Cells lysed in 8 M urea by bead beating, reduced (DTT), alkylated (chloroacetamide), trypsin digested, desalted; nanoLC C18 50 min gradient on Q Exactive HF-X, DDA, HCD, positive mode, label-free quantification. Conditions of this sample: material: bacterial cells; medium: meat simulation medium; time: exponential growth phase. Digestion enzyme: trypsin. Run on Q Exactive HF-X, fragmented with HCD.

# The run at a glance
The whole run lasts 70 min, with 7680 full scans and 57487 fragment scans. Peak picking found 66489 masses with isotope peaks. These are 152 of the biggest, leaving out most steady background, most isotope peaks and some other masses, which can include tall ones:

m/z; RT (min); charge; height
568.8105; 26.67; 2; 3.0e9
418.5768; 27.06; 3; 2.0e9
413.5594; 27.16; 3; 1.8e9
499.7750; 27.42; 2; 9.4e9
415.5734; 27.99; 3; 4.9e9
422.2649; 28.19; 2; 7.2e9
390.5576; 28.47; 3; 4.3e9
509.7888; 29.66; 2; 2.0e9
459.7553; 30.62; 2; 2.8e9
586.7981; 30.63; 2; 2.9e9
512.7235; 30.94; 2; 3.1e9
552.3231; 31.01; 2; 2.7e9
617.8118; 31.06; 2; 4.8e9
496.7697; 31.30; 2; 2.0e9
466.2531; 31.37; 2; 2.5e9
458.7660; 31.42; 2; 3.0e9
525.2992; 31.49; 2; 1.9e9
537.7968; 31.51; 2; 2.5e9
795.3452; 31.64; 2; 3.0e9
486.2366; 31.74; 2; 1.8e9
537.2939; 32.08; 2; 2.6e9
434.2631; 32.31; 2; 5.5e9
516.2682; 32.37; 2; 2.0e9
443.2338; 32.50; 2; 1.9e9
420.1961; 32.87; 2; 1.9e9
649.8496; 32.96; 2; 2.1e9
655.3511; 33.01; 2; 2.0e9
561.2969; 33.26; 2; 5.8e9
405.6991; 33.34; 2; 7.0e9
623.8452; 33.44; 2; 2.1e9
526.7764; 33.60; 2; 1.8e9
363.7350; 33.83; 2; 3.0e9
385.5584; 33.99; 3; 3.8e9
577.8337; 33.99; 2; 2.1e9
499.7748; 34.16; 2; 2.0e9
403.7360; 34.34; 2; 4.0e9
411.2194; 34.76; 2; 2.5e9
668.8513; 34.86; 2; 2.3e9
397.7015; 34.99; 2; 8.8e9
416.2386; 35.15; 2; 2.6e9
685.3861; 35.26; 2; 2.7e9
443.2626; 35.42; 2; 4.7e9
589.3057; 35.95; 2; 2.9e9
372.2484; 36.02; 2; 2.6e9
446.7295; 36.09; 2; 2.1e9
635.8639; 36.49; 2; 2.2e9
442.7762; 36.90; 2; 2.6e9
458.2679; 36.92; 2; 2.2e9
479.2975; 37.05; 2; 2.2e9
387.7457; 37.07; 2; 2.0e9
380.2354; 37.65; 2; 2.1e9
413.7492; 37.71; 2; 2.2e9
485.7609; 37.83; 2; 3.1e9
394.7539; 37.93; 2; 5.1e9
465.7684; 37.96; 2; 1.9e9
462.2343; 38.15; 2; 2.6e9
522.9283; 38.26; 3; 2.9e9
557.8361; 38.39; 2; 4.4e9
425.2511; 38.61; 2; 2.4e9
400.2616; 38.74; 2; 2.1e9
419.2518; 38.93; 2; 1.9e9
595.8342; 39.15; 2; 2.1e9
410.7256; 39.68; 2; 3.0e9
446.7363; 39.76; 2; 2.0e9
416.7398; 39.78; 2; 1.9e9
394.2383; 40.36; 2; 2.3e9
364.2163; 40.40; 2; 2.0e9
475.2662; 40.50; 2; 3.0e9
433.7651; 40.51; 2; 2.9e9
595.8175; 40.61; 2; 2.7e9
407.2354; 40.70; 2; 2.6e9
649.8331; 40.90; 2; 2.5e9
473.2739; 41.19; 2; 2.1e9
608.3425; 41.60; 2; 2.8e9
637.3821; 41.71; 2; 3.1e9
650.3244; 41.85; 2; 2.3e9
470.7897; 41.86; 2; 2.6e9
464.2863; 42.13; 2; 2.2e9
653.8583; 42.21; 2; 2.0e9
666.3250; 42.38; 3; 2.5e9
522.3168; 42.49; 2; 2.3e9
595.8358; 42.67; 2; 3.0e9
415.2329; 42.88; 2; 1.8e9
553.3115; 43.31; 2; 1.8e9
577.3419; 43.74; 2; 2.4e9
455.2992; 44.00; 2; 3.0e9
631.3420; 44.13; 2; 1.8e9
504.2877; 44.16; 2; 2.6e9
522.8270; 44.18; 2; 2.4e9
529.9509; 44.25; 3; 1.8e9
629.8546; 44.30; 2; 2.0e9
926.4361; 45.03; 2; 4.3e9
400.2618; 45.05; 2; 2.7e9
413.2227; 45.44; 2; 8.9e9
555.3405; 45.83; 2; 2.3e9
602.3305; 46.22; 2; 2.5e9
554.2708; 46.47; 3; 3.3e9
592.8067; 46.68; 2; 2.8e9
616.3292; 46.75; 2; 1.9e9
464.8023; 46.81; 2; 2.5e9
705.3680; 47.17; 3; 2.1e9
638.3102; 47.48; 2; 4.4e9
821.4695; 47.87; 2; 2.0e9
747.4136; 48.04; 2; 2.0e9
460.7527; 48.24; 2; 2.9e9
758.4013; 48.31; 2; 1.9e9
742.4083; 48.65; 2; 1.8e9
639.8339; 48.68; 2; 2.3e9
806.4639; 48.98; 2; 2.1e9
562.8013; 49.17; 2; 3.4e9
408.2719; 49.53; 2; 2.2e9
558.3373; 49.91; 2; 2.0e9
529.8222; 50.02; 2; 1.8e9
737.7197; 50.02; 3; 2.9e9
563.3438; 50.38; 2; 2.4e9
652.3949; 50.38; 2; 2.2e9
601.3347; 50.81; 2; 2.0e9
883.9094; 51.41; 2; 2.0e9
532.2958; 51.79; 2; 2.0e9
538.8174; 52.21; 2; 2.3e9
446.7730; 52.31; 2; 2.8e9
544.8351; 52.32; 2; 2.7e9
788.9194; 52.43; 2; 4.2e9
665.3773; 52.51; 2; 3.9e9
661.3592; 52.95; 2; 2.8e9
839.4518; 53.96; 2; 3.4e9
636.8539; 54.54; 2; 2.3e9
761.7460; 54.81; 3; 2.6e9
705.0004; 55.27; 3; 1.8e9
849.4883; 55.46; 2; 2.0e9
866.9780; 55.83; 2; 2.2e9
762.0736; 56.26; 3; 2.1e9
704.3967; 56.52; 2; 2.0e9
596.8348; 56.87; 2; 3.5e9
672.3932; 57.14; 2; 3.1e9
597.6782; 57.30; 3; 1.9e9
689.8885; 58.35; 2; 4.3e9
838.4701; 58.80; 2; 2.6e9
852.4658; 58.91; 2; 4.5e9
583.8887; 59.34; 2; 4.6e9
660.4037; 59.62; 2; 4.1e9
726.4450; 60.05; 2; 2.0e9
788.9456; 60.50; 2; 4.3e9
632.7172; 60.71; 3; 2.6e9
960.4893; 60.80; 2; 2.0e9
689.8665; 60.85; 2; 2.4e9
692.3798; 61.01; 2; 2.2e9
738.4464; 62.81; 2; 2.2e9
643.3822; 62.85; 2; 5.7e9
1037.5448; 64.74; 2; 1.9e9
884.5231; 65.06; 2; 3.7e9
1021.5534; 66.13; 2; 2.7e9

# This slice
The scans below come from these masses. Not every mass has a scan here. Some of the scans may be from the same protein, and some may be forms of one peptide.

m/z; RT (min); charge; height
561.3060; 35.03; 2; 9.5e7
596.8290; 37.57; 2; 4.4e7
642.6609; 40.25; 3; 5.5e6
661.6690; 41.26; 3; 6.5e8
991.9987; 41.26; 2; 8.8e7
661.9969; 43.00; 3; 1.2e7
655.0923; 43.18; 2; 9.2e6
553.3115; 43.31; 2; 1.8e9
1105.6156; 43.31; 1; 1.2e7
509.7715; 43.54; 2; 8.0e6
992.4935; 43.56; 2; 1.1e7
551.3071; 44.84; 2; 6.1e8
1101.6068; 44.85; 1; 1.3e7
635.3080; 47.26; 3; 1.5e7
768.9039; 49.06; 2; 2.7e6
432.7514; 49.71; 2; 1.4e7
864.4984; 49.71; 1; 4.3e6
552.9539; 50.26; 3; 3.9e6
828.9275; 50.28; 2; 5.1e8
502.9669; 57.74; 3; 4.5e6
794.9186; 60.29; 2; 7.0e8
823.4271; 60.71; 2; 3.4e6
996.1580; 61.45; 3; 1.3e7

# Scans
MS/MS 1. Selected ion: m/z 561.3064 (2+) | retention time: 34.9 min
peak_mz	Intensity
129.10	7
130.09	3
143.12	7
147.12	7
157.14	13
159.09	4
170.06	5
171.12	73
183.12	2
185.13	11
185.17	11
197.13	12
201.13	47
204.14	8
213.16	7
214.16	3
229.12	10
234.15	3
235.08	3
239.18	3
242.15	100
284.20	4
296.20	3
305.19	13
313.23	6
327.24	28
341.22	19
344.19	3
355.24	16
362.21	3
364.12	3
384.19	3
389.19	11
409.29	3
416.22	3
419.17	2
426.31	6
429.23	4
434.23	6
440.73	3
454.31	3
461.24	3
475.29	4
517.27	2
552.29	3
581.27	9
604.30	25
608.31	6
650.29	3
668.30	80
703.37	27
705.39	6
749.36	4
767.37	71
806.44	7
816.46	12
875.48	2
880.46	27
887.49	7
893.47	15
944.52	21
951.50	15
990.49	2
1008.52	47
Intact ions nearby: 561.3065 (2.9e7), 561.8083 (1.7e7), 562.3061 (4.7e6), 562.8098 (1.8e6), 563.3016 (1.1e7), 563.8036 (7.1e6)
Peptide call: IGALVSM(ox)ETGK
P(correct): 0.99
Alternative assignments: none in contention
What each peak is: y1-H2O (129.10), y1-NH3 (130.09), a2 (143.12), y1 (147.12), internal AL-CO (157.14), b2 (171.12), internal AL (185.13), internal LV-CO (185.17), y2 (204.14), internal LV (213.16), a3 (214.16), internal SM(ox) (235.08), b3 (242.15), internal ALV (284.20), y3 (305.19), a4 (327.24), internal GALV (341.22), b4 (355.24), internal SM(ox)E (364.12), y7^2+ (384.19), y4-H2O (416.22), a5 (426.31), y4 (434.23), y8^2+ (440.73), b5 (454.31), y5-CH4SO (517.27), parent-H2O^2+ (552.29), y5 (581.27), y6-CH4SO (604.30), y6-H2O (650.29), y6 (668.30), y7-CH4SO (703.37), y7-H2O (749.36), y7 (767.37), y8-CH4SO (816.46), y8 (880.46), y9-CH4SO (887.49), y10-CH4SO (944.52), y9 (951.50), y10 (1008.52)
Probably co-isolated: DLSTTEIQSK/2 at m/z 561.30, with b2 (229.12), y2 (234.15), y3 (362.21), y4 (475.29), y6 (705.39), y7 (806.44), y8 (893.47)

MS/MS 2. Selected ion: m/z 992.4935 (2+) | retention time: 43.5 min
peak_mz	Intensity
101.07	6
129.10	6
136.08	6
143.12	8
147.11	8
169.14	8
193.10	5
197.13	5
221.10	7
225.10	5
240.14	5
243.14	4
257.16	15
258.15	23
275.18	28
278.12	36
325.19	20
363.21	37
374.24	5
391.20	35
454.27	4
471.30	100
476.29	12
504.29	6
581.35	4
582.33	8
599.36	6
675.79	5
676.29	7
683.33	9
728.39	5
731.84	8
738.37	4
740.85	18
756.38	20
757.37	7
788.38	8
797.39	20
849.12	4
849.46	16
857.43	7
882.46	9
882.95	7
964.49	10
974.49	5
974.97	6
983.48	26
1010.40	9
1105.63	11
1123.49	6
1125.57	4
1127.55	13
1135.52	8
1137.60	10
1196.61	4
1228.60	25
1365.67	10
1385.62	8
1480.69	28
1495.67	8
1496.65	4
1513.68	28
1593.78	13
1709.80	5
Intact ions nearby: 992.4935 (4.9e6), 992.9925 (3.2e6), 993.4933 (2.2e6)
Peptide call: GYGIIN(deam)HTYDSYQPVQK
P(correct): 0.99
Alternative assignments: none in contention
What each peak is: Q immonium (101.07), y1-H2O (129.10), Y immonium (136.08), y1 (147.11), internal PV-CO (169.14), a2 (193.10), internal PV (197.13), b2 (221.10), y2-H2O (257.16), y2-NH3 (258.15), y2 (275.18), b3 (278.12), internal QPV (325.19), a4 (363.21), y3 (374.24), b4 (391.20), y4-NH3 (454.27), y4 (471.30), a5 (476.29), b5 (504.29), y5-NH3 (582.33), y5 (599.36), y11^2+ (683.33), a7 (728.39), y12-H2O^2+ (731.84), b7-H2O (738.37), y12^2+ (740.85), b7 (756.38), y13-H2O^2+ (788.38), y13^2+ (797.39), y7 (849.46), b8 (857.43), y8 (964.49), parent-H2O^2+ (983.48), y9 (1127.55), b10 (1135.52), y10 (1228.60), y11 (1365.67), b12 (1385.62), y12 (1480.69), b13-H2O (1495.67), b13-NH3 (1496.65), b13 (1513.68), y13 (1593.78), b15 (1709.80)

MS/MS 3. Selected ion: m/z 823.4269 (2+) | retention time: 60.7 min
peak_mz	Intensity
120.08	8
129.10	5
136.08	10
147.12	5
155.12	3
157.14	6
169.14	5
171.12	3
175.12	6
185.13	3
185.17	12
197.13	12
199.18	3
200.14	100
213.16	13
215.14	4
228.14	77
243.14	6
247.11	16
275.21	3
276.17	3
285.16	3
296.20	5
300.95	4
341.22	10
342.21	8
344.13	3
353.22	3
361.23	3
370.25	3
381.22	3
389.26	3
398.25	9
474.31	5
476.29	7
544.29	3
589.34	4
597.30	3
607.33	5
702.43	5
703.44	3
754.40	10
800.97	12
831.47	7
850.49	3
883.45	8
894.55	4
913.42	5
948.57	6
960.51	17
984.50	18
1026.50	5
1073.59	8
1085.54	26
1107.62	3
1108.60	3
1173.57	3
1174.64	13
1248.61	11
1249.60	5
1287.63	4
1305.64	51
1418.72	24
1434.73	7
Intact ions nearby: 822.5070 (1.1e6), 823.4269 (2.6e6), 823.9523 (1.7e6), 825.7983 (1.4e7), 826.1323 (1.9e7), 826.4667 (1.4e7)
Peptide call: (cam)-GLIGYTTEFMSLTR
P(correct): 0.65
Alternative assignments: none in contention
What each peak is: F immonium (120.08), Y immonium (136.08), internal IG (171.12), y1 (175.12), internal LT-H2O (197.13), a2 (200.14), internal LT (215.14), b2 (228.14), y2 (276.17), b3 (341.22), a4 (370.25), y3 (389.26), b4 (398.25), y4 (476.29), y5 (607.33), y6 (754.40), y7 (883.45), y8 (984.50), y9 (1085.54), y10 (1248.61), y11-H2O (1287.63), y11 (1305.64), y12 (1418.72)

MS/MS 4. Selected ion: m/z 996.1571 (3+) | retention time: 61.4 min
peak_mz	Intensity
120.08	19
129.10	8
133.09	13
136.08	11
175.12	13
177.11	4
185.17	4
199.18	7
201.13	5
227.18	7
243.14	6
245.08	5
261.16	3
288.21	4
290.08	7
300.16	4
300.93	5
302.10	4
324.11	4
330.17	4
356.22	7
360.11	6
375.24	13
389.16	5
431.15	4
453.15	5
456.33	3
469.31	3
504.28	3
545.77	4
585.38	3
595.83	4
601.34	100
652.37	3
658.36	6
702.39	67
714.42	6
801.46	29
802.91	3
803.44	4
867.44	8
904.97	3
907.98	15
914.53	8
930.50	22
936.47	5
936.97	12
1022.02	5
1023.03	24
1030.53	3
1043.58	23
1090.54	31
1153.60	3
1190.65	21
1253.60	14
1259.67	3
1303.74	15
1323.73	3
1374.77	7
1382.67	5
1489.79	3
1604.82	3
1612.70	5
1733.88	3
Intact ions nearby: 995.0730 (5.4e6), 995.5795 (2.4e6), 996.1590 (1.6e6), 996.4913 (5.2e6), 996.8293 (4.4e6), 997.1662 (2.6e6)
Peptide call: KLTLEESLEFLADDEYC(cam)EVTPESIR
P(correct): 0.99
Alternative assignments: none in contention
What each peak is: F immonium (120.08), Y immonium (136.08), y1 (175.12), internal SL (201.13), internal LE (243.14), internal DE (245.08), internal FL (261.16), y2 (288.21), internal C(cam)E (290.08), internal LAD (300.16), internal ADD (302.10), internal YC(cam) (324.11), internal ESL (330.17), internal DDE (360.11), y3 (375.24), internal C(cam)EV (389.16), internal ADDE (431.15), internal EYC(cam) (453.15), b4 (456.33), y4 (504.28), y9^2+ (545.77), b10^2+ (595.83), y5 (601.34), b11^2+ (652.37), y6 (702.39), b6 (714.42), y7 (801.46), b14^2+ (802.91), b15^2+ (867.44), b8 (914.53), y8 (930.50), b9 (1043.58), y9 (1090.54), b10 (1190.65), y10 (1253.60), b11 (1303.74), b12 (1374.77), b13 (1489.79), b14 (1604.82), y13 (1612.70), b15 (1733.88)

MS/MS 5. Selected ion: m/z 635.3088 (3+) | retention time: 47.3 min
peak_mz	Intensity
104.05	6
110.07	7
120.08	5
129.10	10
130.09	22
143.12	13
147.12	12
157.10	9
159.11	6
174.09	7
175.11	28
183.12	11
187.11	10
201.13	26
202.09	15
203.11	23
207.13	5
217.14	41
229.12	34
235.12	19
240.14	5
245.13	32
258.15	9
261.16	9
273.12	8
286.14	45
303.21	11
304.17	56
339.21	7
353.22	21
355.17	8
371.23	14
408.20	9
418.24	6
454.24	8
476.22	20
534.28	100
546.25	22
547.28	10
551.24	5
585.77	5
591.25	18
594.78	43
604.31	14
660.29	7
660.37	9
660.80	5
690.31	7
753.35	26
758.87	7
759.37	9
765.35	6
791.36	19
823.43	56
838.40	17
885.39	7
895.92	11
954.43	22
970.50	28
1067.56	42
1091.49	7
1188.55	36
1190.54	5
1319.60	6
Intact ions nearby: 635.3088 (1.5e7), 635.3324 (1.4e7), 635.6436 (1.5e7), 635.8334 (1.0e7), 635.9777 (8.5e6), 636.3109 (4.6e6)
Peptide call: none found

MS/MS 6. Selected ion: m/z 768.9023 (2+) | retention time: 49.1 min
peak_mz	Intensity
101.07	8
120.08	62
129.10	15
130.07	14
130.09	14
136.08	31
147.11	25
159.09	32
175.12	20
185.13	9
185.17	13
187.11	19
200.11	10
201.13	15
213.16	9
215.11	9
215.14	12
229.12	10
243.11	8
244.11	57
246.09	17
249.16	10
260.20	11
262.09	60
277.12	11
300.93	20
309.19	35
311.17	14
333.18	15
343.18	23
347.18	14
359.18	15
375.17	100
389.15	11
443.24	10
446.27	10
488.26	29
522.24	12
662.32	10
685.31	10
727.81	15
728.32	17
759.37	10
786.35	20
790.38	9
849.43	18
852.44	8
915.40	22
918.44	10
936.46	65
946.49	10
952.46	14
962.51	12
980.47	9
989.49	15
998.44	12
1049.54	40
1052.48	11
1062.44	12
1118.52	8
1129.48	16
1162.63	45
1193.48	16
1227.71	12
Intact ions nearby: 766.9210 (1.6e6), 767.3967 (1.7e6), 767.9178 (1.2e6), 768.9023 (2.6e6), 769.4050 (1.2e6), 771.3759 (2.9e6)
Peptide call: M(ox)NILISGGTGMIGEK
P(correct): 0.99
Alternative assignments: none in contention
What each peak is: y1-H2O (129.10), y1-NH3 (130.09), y1 (147.11), b2 (262.09), b3-CH4SO (311.17), y3 (333.18), a3 (347.18), internal GMIG (359.18), b3 (375.17), y4 (446.27), b4 (488.26), y9 (849.43), y10-H2O (918.44), y10 (936.46), y11 (1049.54), y12 (1162.63)

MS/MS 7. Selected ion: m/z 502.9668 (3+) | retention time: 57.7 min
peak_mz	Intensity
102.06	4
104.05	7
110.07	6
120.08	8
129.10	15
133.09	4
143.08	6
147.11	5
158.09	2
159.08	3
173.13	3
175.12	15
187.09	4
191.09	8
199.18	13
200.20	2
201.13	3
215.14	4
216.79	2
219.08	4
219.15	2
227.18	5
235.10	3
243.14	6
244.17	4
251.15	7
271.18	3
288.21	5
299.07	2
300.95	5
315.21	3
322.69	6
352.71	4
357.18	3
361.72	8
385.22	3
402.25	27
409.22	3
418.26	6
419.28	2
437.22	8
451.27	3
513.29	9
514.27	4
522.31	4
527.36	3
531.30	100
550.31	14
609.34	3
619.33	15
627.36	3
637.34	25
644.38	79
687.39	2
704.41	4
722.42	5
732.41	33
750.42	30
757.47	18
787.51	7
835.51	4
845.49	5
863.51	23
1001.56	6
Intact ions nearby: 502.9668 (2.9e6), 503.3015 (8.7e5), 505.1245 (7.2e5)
Peptide call: GELHLSILIENLR
P(correct): 0.99
Alternative assignments: none in contention
What each peak is: E immonium (102.06), H immonium (110.07), y1-NH3 (158.09), a2 (159.08), internal LS-CO (173.13), y1 (175.12), internal IL-CO (199.18), internal LS (201.13), internal EL-CO (215.14), internal IL (227.18), internal EL (243.14), internal LH (251.15), y2-NH3 (271.18), y2 (288.21), y5^2+ (322.69), internal IEN (357.18), y3-NH3 (385.22), y3 (402.25), a4 (409.22), b4 (437.22), internal LHLS (451.27), y4-H2O (513.29), y4-NH3 (514.27), a5 (522.31), y4 (531.30), b5 (550.31), b6-H2O (619.33), y5-NH3 (627.36), b6 (637.34), y5 (644.38), a7 (722.42), b7-H2O (732.41), b7 (750.42), y6 (757.47), a8 (835.51), b8-H2O (845.49), b8 (863.51)

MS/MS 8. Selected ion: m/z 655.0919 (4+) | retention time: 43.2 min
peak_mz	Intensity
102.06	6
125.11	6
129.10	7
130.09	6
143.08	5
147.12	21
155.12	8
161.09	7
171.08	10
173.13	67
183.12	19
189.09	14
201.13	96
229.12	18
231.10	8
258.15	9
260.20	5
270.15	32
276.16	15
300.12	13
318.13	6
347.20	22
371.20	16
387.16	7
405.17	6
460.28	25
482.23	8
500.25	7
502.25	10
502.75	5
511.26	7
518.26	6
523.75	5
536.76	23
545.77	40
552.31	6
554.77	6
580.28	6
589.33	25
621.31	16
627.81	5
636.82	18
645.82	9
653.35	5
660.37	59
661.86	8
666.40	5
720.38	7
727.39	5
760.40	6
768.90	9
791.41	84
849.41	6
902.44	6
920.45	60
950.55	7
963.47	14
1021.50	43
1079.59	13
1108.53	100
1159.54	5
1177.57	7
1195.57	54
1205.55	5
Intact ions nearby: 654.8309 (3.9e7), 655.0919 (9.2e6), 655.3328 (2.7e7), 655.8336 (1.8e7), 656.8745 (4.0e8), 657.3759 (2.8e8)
Peptide call: unknown

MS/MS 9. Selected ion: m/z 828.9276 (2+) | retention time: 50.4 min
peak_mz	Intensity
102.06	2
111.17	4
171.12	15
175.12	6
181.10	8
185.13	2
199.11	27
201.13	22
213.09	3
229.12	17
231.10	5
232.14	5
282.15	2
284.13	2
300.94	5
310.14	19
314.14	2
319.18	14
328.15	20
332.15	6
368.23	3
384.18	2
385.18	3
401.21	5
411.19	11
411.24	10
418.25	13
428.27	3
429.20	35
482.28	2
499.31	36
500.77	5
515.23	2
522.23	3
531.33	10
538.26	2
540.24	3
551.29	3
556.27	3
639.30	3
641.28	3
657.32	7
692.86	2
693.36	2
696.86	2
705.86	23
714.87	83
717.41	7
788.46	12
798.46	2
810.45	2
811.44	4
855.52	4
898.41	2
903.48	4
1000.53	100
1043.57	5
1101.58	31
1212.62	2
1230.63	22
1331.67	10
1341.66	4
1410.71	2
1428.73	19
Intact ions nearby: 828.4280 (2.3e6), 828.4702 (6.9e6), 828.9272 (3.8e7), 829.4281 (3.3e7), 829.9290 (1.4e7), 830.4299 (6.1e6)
Peptide call: VEPTETPDAWIVSGR
P(correct): 0.99
Alternative assignments: none in contention
What each peak is: E immonium (102.06), internal PT-CO (171.12), y1 (175.12), internal PT-H2O (181.10), internal PT (199.11), a2 (201.13), internal PD (213.09), b2 (229.12), internal TE (231.10), y2 (232.14), internal PDA (284.13), internal EPT-H2O (310.14), internal TPD (314.14), y3 (319.18), internal EPT (328.15), internal TET (332.15), internal TPDA (385.18), y4 (418.25), internal PTET (429.20), y9^2+ (500.77), y5 (531.33), b5-H2O (538.26), y10^2+ (551.29), b5 (556.27), b6-H2O (639.30), b6 (657.32), y13-H2O^2+ (705.86), y13^2+ (714.87), y6 (717.41), y7 (788.46), y8 (903.48), y9 (1000.53), y10 (1101.58), y11-H2O (1212.62), y11 (1230.63), y12 (1331.67), y13-H2O (1410.71), y13 (1428.73)

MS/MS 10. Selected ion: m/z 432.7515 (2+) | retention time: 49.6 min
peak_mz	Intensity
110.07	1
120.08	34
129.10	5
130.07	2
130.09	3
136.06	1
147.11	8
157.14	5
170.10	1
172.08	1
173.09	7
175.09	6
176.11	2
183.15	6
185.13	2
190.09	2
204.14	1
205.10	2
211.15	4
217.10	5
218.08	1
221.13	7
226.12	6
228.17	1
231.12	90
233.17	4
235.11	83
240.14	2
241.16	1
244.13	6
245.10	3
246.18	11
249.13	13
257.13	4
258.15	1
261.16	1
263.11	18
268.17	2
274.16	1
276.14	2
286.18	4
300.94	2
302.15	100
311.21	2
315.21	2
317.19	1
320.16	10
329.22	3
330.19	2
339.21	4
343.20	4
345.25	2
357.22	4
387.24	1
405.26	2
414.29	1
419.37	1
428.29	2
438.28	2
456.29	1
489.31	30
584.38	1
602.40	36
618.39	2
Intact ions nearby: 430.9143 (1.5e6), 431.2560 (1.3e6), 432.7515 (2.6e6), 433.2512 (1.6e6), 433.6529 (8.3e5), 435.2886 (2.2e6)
Peptide call: DFLGSVVK
P(correct): 0.95
Alternative assignments: none in contention
What each peak is: F immonium (120.08), y1-H2O (129.10), y1-NH3 (130.09), y1 (147.11), internal GSV-H2O (226.12), y2-H2O (228.17), a2 (235.11), internal LGS-H2O (240.14), internal GSV (244.13), b2-H2O (245.10), y2 (246.18), internal LGS (258.15), b2 (263.11), internal SVV-H2O (268.17), internal SVV (286.18), internal GSVV (343.20), y3 (345.25), internal LGSV (357.22), y5 (489.31), y6-H2O (584.38), y6 (602.40)

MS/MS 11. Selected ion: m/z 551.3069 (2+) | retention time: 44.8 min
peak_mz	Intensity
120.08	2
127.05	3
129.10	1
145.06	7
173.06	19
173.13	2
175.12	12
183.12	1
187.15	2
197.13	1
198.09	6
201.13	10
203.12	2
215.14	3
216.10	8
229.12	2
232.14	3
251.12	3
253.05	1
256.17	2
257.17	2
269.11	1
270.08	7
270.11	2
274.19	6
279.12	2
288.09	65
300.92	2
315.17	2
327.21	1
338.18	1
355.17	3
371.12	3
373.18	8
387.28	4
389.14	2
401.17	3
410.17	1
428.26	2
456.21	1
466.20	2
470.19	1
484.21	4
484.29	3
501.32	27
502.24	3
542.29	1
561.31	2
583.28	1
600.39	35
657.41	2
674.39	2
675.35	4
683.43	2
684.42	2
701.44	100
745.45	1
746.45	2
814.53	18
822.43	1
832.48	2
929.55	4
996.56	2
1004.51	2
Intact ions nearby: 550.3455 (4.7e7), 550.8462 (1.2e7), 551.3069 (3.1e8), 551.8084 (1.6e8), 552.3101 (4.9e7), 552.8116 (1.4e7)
Peptide call: DGDITVNIVR
P(correct): 0.99
Alternative assignments: none in contention
What each peak is: a2 (145.06), b2 (173.06), internal TV-CO (173.13), y1 (175.12), internal TV-H2O (183.12), internal IT-CO (187.15), internal IT-H2O (197.13), internal TV (201.13), internal IT (215.14), internal DI (229.12), y2-NH3 (257.17), b3-H2O (270.08), y2 (274.19), b3 (288.09), internal TVN (315.17), internal VNI (327.21), a4 (373.18), y3 (387.28), b4 (401.17), internal ITVN (428.26), b5-H2O (484.21), y4-NH3 (484.29), y4 (501.32), b6-H2O (583.28), y5 (600.39), y6-H2O (683.43), y6-NH3 (684.42), y6 (701.44), y7 (814.53), y8 (929.55)

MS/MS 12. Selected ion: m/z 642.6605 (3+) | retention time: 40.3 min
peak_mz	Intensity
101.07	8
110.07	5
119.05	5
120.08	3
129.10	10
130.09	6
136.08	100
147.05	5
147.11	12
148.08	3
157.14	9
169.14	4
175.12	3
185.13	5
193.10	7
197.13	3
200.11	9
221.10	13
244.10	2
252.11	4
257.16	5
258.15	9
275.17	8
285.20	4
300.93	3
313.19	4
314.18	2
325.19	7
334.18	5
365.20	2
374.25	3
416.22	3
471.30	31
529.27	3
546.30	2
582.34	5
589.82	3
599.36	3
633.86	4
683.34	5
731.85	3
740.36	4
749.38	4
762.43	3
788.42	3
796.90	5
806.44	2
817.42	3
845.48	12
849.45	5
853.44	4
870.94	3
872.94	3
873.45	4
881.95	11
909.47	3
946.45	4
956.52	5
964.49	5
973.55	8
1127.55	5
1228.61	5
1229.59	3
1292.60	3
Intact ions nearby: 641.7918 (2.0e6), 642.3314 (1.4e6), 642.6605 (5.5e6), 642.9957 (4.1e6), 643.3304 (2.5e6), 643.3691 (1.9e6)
Against scan 2, the neutral mass is about 58.01 Da lighter. The peaks in common include scan 2's y3, y4, y5, y7, y8, y9, y10 and y11^2+.
Peptide call: YGIINHTYDSYQPVQK
P(correct): 0.99
Alternative assignments: none in contention
What each peak is: Q immonium (101.07), H immonium (110.07), y1-H2O (129.10), y1-NH3 (130.09), Y immonium (136.08), y1 (147.11), internal PV-CO (169.14), a2 (193.10), internal PV (197.13), b2 (221.10), internal NH (252.11), y2-H2O (257.16), y2-NH3 (258.15), y2 (275.17), internal QPV (325.19), b3 (334.18), internal INH (365.20), y3 (374.25), y7-H2O^2+ (416.22), y4 (471.30), y5-NH3 (582.34), y5 (599.36), y11^2+ (683.34), y12-NH3^2+ (731.85), y12^2+ (740.36), y6 (762.43), y13^2+ (796.90), y7 (849.45), y14^2+ (853.44), y15-H2O^2+ (872.94), y15-NH3^2+ (873.45), y15^2+ (881.95), y8 (964.49), y9 (1127.55), y10 (1228.61)

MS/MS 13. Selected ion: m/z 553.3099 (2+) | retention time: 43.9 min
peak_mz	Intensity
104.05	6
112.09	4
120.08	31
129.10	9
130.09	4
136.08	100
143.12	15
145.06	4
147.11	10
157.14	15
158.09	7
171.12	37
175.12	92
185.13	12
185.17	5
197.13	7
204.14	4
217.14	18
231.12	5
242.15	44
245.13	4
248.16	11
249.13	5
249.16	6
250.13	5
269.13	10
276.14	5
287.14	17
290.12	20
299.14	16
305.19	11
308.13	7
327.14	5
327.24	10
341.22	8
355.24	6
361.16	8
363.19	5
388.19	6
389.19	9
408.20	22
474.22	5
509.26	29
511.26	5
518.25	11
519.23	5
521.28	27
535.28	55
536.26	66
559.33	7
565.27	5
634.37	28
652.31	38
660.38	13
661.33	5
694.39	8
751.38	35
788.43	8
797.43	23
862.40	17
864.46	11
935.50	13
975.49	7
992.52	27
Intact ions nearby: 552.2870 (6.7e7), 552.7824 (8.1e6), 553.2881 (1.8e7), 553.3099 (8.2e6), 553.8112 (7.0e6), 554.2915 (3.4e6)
Compared with scan 1, the neutral mass is about 15.99 Da lighter. Recurring here: that scan's b2, b3, b4, y1, y2 and y3. Moved by the same mass: that scan's y5 to 565.27, y6 to 652.31, y7 to 751.38, y8 to 864.46, y9 to 935.50.
Peptide call: IGALVSMETGK
P(correct): 0.99
Alternative assignments: none in contention
What each peak is: M immonium (104.05), y1-H2O (129.10), y1-NH3 (130.09), a2 (143.12), y1 (147.11), b2 (171.12), y2 (204.14), b3 (242.15), y3 (305.19), a4 (327.24), internal GALV (341.22), b4 (355.24), y5 (565.27), y6 (652.31), y7 (751.38), y8 (864.46), y9 (935.50), y10-NH3 (975.49), y10 (992.52)
Probably co-isolated: GSYYILC(cam)TK/2 at m/z 552.78, with b2 (145.06), y2 (248.16), b3 (308.13), y3 (408.20), y4 (521.28), y5 (634.37), y6 (797.43)

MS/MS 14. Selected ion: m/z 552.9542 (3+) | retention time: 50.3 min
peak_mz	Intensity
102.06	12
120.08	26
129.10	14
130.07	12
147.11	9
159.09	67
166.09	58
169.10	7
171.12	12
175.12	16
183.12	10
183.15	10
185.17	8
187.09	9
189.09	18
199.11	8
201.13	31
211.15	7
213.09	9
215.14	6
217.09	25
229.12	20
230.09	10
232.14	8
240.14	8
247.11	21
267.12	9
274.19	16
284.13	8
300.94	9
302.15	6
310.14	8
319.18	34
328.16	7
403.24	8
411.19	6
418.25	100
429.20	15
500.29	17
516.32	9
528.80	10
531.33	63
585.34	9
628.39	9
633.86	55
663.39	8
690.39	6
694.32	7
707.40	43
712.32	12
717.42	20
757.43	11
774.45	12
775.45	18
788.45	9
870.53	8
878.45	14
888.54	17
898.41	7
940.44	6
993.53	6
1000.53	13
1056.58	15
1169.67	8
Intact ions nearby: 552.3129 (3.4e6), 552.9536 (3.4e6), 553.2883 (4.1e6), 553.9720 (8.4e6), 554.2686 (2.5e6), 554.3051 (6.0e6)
The same neutral mass as scan 9, in a different charge state and at about the same time. Recurring here: scan 9's y1, y2, y3, y4, y5, y6, y7 and y9.
Peptide call: VEPTETPDAWIVSGR
P(correct): 0.99
Alternative assignments: none in contention
What each peak is: E immonium (102.06), W immonium (159.09), y1 (175.12), a2 (201.13), b2 (229.12), y2 (232.14), internal PDA (284.13), y3-NH3 (302.15), internal EPT-H2O (310.14), y3 (319.18), internal EPT (328.16), y4 (418.25), internal PTET (429.20), y5 (531.33), y6 (717.42), y7 (788.45), b9 (940.44), y9 (1000.53)
Probably co-isolated: LGEHNIDVLEGNEQFINAAK/4 at m/z 553.54, with y1 (147.11), b2 (171.12), y4 (403.24), y5 (516.32), y6 (663.39), b8 (878.45)

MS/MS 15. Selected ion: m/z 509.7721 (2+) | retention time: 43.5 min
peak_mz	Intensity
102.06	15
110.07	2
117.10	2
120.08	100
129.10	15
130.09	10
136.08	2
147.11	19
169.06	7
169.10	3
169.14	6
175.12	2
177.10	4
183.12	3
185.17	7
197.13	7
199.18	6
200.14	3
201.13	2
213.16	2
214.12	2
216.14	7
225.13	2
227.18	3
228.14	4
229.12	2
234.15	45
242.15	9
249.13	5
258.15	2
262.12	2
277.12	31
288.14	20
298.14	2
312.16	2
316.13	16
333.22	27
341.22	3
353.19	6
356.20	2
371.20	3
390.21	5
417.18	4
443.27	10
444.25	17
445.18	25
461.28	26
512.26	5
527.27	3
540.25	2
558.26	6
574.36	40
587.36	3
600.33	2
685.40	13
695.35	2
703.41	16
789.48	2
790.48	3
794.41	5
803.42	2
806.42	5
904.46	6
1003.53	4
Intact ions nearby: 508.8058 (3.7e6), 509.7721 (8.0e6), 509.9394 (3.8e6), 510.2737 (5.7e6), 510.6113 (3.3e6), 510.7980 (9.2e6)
Peptide call: (pyro)-EGFELQVSK
P(correct): 0.75
Alternative assignments: none in contention
What each peak is: E immonium (102.06), F immonium (120.08), y1-H2O (129.10), y1-NH3 (130.09), y1 (147.11), b2 (169.06), internal QV-CO (200.14), y2-H2O (216.14), internal QV (228.14), y2 (234.15), internal LQ (242.15), internal FE-CO (249.13), internal FE (277.12), a3 (288.14), b3 (316.13), y3 (333.22), internal LQV (341.22), internal ELQ-H2O (353.19), internal ELQ (371.20), internal FEL (390.21), a4 (417.18), y4-H2O (443.27), y4-NH3 (444.25), b4 (445.18), y4 (461.28), b5-H2O (540.25), b5 (558.26), y5 (574.36), y6-H2O (685.40), y6 (703.41)

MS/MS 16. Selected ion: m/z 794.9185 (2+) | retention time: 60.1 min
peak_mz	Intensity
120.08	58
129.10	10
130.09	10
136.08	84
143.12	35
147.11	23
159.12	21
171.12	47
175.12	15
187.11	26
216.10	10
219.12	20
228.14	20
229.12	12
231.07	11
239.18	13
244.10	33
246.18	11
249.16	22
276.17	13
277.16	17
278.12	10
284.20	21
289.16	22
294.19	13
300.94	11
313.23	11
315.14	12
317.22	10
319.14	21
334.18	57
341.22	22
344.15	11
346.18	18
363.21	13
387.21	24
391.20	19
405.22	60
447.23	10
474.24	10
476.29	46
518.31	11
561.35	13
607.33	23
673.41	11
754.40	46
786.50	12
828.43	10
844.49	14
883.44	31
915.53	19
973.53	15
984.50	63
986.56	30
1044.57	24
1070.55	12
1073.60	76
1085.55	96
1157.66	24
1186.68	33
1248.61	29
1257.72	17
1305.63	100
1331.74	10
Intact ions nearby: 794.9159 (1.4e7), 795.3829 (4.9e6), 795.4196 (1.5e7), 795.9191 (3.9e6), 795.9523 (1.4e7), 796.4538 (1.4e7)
Peptide call: GLIGYTTEFMSLTR
P(correct): 0.99
Alternative assignments: none in contention
What each peak is: F immonium (120.08), Y immonium (136.08), a2 (143.12), b2 (171.12), y1 (175.12), y2 (276.17), b3 (284.20), a4 (313.23), internal IGY (334.18), b4 (341.22), y4 (476.29), y5 (607.33), y6 (754.40), y7 (883.44), y8 (984.50), y9 (1085.55), y10 (1248.61), y11 (1305.63)

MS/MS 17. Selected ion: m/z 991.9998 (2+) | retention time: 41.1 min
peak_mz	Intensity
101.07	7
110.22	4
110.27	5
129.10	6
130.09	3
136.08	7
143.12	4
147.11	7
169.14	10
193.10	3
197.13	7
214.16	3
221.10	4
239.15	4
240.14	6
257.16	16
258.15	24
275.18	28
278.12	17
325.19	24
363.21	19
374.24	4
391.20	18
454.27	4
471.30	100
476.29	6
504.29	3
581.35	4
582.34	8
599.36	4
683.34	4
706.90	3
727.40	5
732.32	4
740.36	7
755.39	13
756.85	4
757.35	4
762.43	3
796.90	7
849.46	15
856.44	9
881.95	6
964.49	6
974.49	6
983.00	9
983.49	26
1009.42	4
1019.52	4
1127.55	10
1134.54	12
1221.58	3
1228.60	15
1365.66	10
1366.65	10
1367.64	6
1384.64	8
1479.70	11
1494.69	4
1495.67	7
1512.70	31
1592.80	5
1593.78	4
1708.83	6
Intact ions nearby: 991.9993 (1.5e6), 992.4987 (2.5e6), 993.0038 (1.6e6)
Compared with scan 2, the neutral mass is about 0.99 Da lighter. Recurring here: that scan's y4, y5, y7, y8, y9, y10, y11 and y11^2+. Shifted by that mass: scan 2's b7 to 755.39, b8 to 856.44, b10 to 1134.54, b12 to 1384.64, b13 to 1512.70.
Peptide call: GYGIINHTYDSYQPVQK
P(correct): 0.99
Alternative assignments: none in contention
What each peak is: Q immonium (101.07), y1-H2O (129.10), y1-NH3 (130.09), Y immonium (136.08), y1 (147.11), internal PV-CO (169.14), a2 (193.10), internal PV (197.13), b2 (221.10), y2-H2O (257.16), y2-NH3 (258.15), y2 (275.18), b3 (278.12), internal QPV (325.19), a4 (363.21), y3 (374.24), b4 (391.20), y4-NH3 (454.27), y4 (471.30), a5 (476.29), b5 (504.29), y5-NH3 (582.34), y5 (599.36), y11^2+ (683.34), a7 (727.40), y12^2+ (740.36), b7 (755.39), b13^2+ (756.85), b13^2+ M+1 (757.35), y6 (762.43), y13^2+ (796.90), y7 (849.46), b8 (856.44), y15^2+ (881.95), y8 (964.49), parent-H2O^2+ (983.00), parent-NH3^2+ (983.49), b9 (1019.52), y9 (1127.55), b10 (1134.54), b11 (1221.58), y10 (1228.60), y11 (1365.66), b12 (1384.64), y12 (1479.70), b13-H2O (1494.69), b13-NH3 (1495.67), b13 (1512.70), y13 (1592.80), b15 (1708.83)

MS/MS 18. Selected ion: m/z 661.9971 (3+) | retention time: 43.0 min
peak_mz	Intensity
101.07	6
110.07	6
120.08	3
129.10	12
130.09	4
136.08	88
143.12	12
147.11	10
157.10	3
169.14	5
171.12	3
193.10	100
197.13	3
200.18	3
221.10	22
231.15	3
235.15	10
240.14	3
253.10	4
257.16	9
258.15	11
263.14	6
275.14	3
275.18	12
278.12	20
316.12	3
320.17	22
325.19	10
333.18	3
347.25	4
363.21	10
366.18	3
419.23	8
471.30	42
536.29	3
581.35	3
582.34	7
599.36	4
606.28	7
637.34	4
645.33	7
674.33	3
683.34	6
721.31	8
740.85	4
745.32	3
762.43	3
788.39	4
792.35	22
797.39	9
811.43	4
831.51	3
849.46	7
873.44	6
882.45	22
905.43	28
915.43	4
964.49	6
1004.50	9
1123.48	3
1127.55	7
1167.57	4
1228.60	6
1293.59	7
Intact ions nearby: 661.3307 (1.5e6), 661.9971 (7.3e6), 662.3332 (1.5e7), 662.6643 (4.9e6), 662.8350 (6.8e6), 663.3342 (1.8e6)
The same neutral mass as scan 2, in a different charge state and at about the same time. Shared peaks include that scan's y5, y7, y8, y9, y10, y11^2+, y12^2+ and y13^2+.
Peptide call: GYGIIN(deam)HTYDSYQPVQK
P(correct): 0.99
Alternative assignments: none in contention
What each peak is: Q immonium (101.07), H immonium (110.07), y1-H2O (129.10), y1-NH3 (130.09), Y immonium (136.08), internal GI-CO (143.12), y1 (147.11), internal PV-CO (169.14), internal GI (171.12), a2 (193.10), internal PV (197.13), b2 (221.10), internal N(deam)H (253.10), y2-H2O (257.16), y2-NH3 (258.15), y2 (275.18), b3 (278.12), internal QPV (325.19), internal IN(deam)H (366.18), y4 (471.30), y5-NH3 (582.34), y5 (599.36), y11-H2O^2+ (674.33), y11^2+ (683.34), y12^2+ (740.85), y6 (762.43), y13-H2O^2+ (788.39), y13^2+ (797.39), y7 (849.46), y15-H2O^2+ (873.44), y15^2+ (882.45), y8 (964.49), y9 (1127.55), y10 (1228.60)

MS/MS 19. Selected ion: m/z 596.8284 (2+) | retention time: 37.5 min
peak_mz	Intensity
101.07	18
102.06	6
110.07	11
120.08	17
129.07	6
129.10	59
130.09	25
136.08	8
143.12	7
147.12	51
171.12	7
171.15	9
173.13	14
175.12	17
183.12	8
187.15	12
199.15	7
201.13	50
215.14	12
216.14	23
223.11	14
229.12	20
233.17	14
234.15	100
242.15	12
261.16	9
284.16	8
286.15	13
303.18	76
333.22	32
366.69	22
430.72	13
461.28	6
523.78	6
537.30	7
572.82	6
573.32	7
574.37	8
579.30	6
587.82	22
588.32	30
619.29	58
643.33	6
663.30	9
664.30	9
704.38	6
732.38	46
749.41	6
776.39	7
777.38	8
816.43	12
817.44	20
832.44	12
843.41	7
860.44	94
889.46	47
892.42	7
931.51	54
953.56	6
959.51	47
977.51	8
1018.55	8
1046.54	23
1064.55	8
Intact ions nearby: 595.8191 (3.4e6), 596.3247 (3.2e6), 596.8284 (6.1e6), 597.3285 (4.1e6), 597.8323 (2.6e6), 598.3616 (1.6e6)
Peptide call: REGFELQVSK
P(correct): 0.99
Alternative assignments: none in contention
What each peak is: Q immonium (101.07), E immonium (102.06), F immonium (120.08), y1-H2O (129.10), y1-NH3 (130.09), y1 (147.12), y2-H2O (216.14), y2 (234.15), internal LQ (242.15), b2 (286.15), y3 (333.22), b6^2+ (366.69), b7^2+ (430.72), y4 (461.28), b9^2+ (523.78), parent-H2O^2+ (587.82), parent-NH3^2+ (588.32), b5 (619.29), a6 (704.38), b6 (732.38), a7 (832.44), b7-NH3 (843.41), b7 (860.44), a8 (931.51), b8 (959.51), a9 (1018.55), b9 (1046.54)

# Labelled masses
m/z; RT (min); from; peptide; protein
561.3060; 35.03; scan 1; IGALVSM(ox)ETGK; typA
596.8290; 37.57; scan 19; REGFELQVSK; typA
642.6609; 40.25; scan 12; YGIINHTYDSYQPVQK; typA
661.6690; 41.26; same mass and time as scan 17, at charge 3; GYGIINHTYDSYQPVQK; typA
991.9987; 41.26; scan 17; GYGIINHTYDSYQPVQK; typA
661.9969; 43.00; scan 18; GYGIIN(deam)HTYDSYQPVQK; typA
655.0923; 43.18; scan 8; unknown; -
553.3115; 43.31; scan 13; IGALVSMETGK; typA
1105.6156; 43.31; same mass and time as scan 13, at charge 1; IGALVSMETGK; typA
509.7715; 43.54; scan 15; (pyro)-EGFELQVSK (uncertain); typA, if the peptide is right
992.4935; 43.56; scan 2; GYGIIN(deam)HTYDSYQPVQK; typA
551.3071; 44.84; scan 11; DGDITVNIVR; typA
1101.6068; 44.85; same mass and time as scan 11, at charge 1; DGDITVNIVR; typA
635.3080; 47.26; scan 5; unknown; -
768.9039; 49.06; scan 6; M(ox)NILISGGTGMIGEK; Putative nucleotide- or NAD- binding protein (Epimerase family protein YfhF) (A0A2X0QIS7)
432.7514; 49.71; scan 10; DFLGSVVK; Putative nucleotide- or NAD- binding protein (Epimerase family protein YfhF) (A0A2X0QIS7)
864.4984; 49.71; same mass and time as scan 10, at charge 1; DFLGSVVK; Putative nucleotide- or NAD- binding protein (Epimerase family protein YfhF) (A0A2X0QIS7)
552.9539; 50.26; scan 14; VEPTETPDAWIVSGR; typA
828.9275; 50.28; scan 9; VEPTETPDAWIVSGR; typA
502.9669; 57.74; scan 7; GELHLSILIENLR; typA
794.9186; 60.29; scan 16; GLIGYTTEFMSLTR; typA
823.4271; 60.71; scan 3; (cam)-GLIGYTTEFMSLTR (uncertain); typA, if the peptide is right
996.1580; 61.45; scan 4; KLTLEESLEFLADDEYC(cam)EVTPESIR; typA

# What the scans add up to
- Scans 1, 2, 4, 7, 9, 11, 12, 13, 14, 16, 17, 18 and 19: 9 peptides of Large ribosomal subunit assembly factor BipA (typA, A0A1D2L7H3). These scans cover residues 351-388, 451-481, 489-499, 534-543 and 566-590 of its 609 residues. Scans 3 and 15 may belong here too.
- Scans 6 and 10: 2 peptides of Putative nucleotide- or NAD- binding protein (Epimerase family protein YfhF) (BTBSAS_260007, A0A2X0QIS7). These scans cover residues 1-15 and 142-149 of its 306 residues.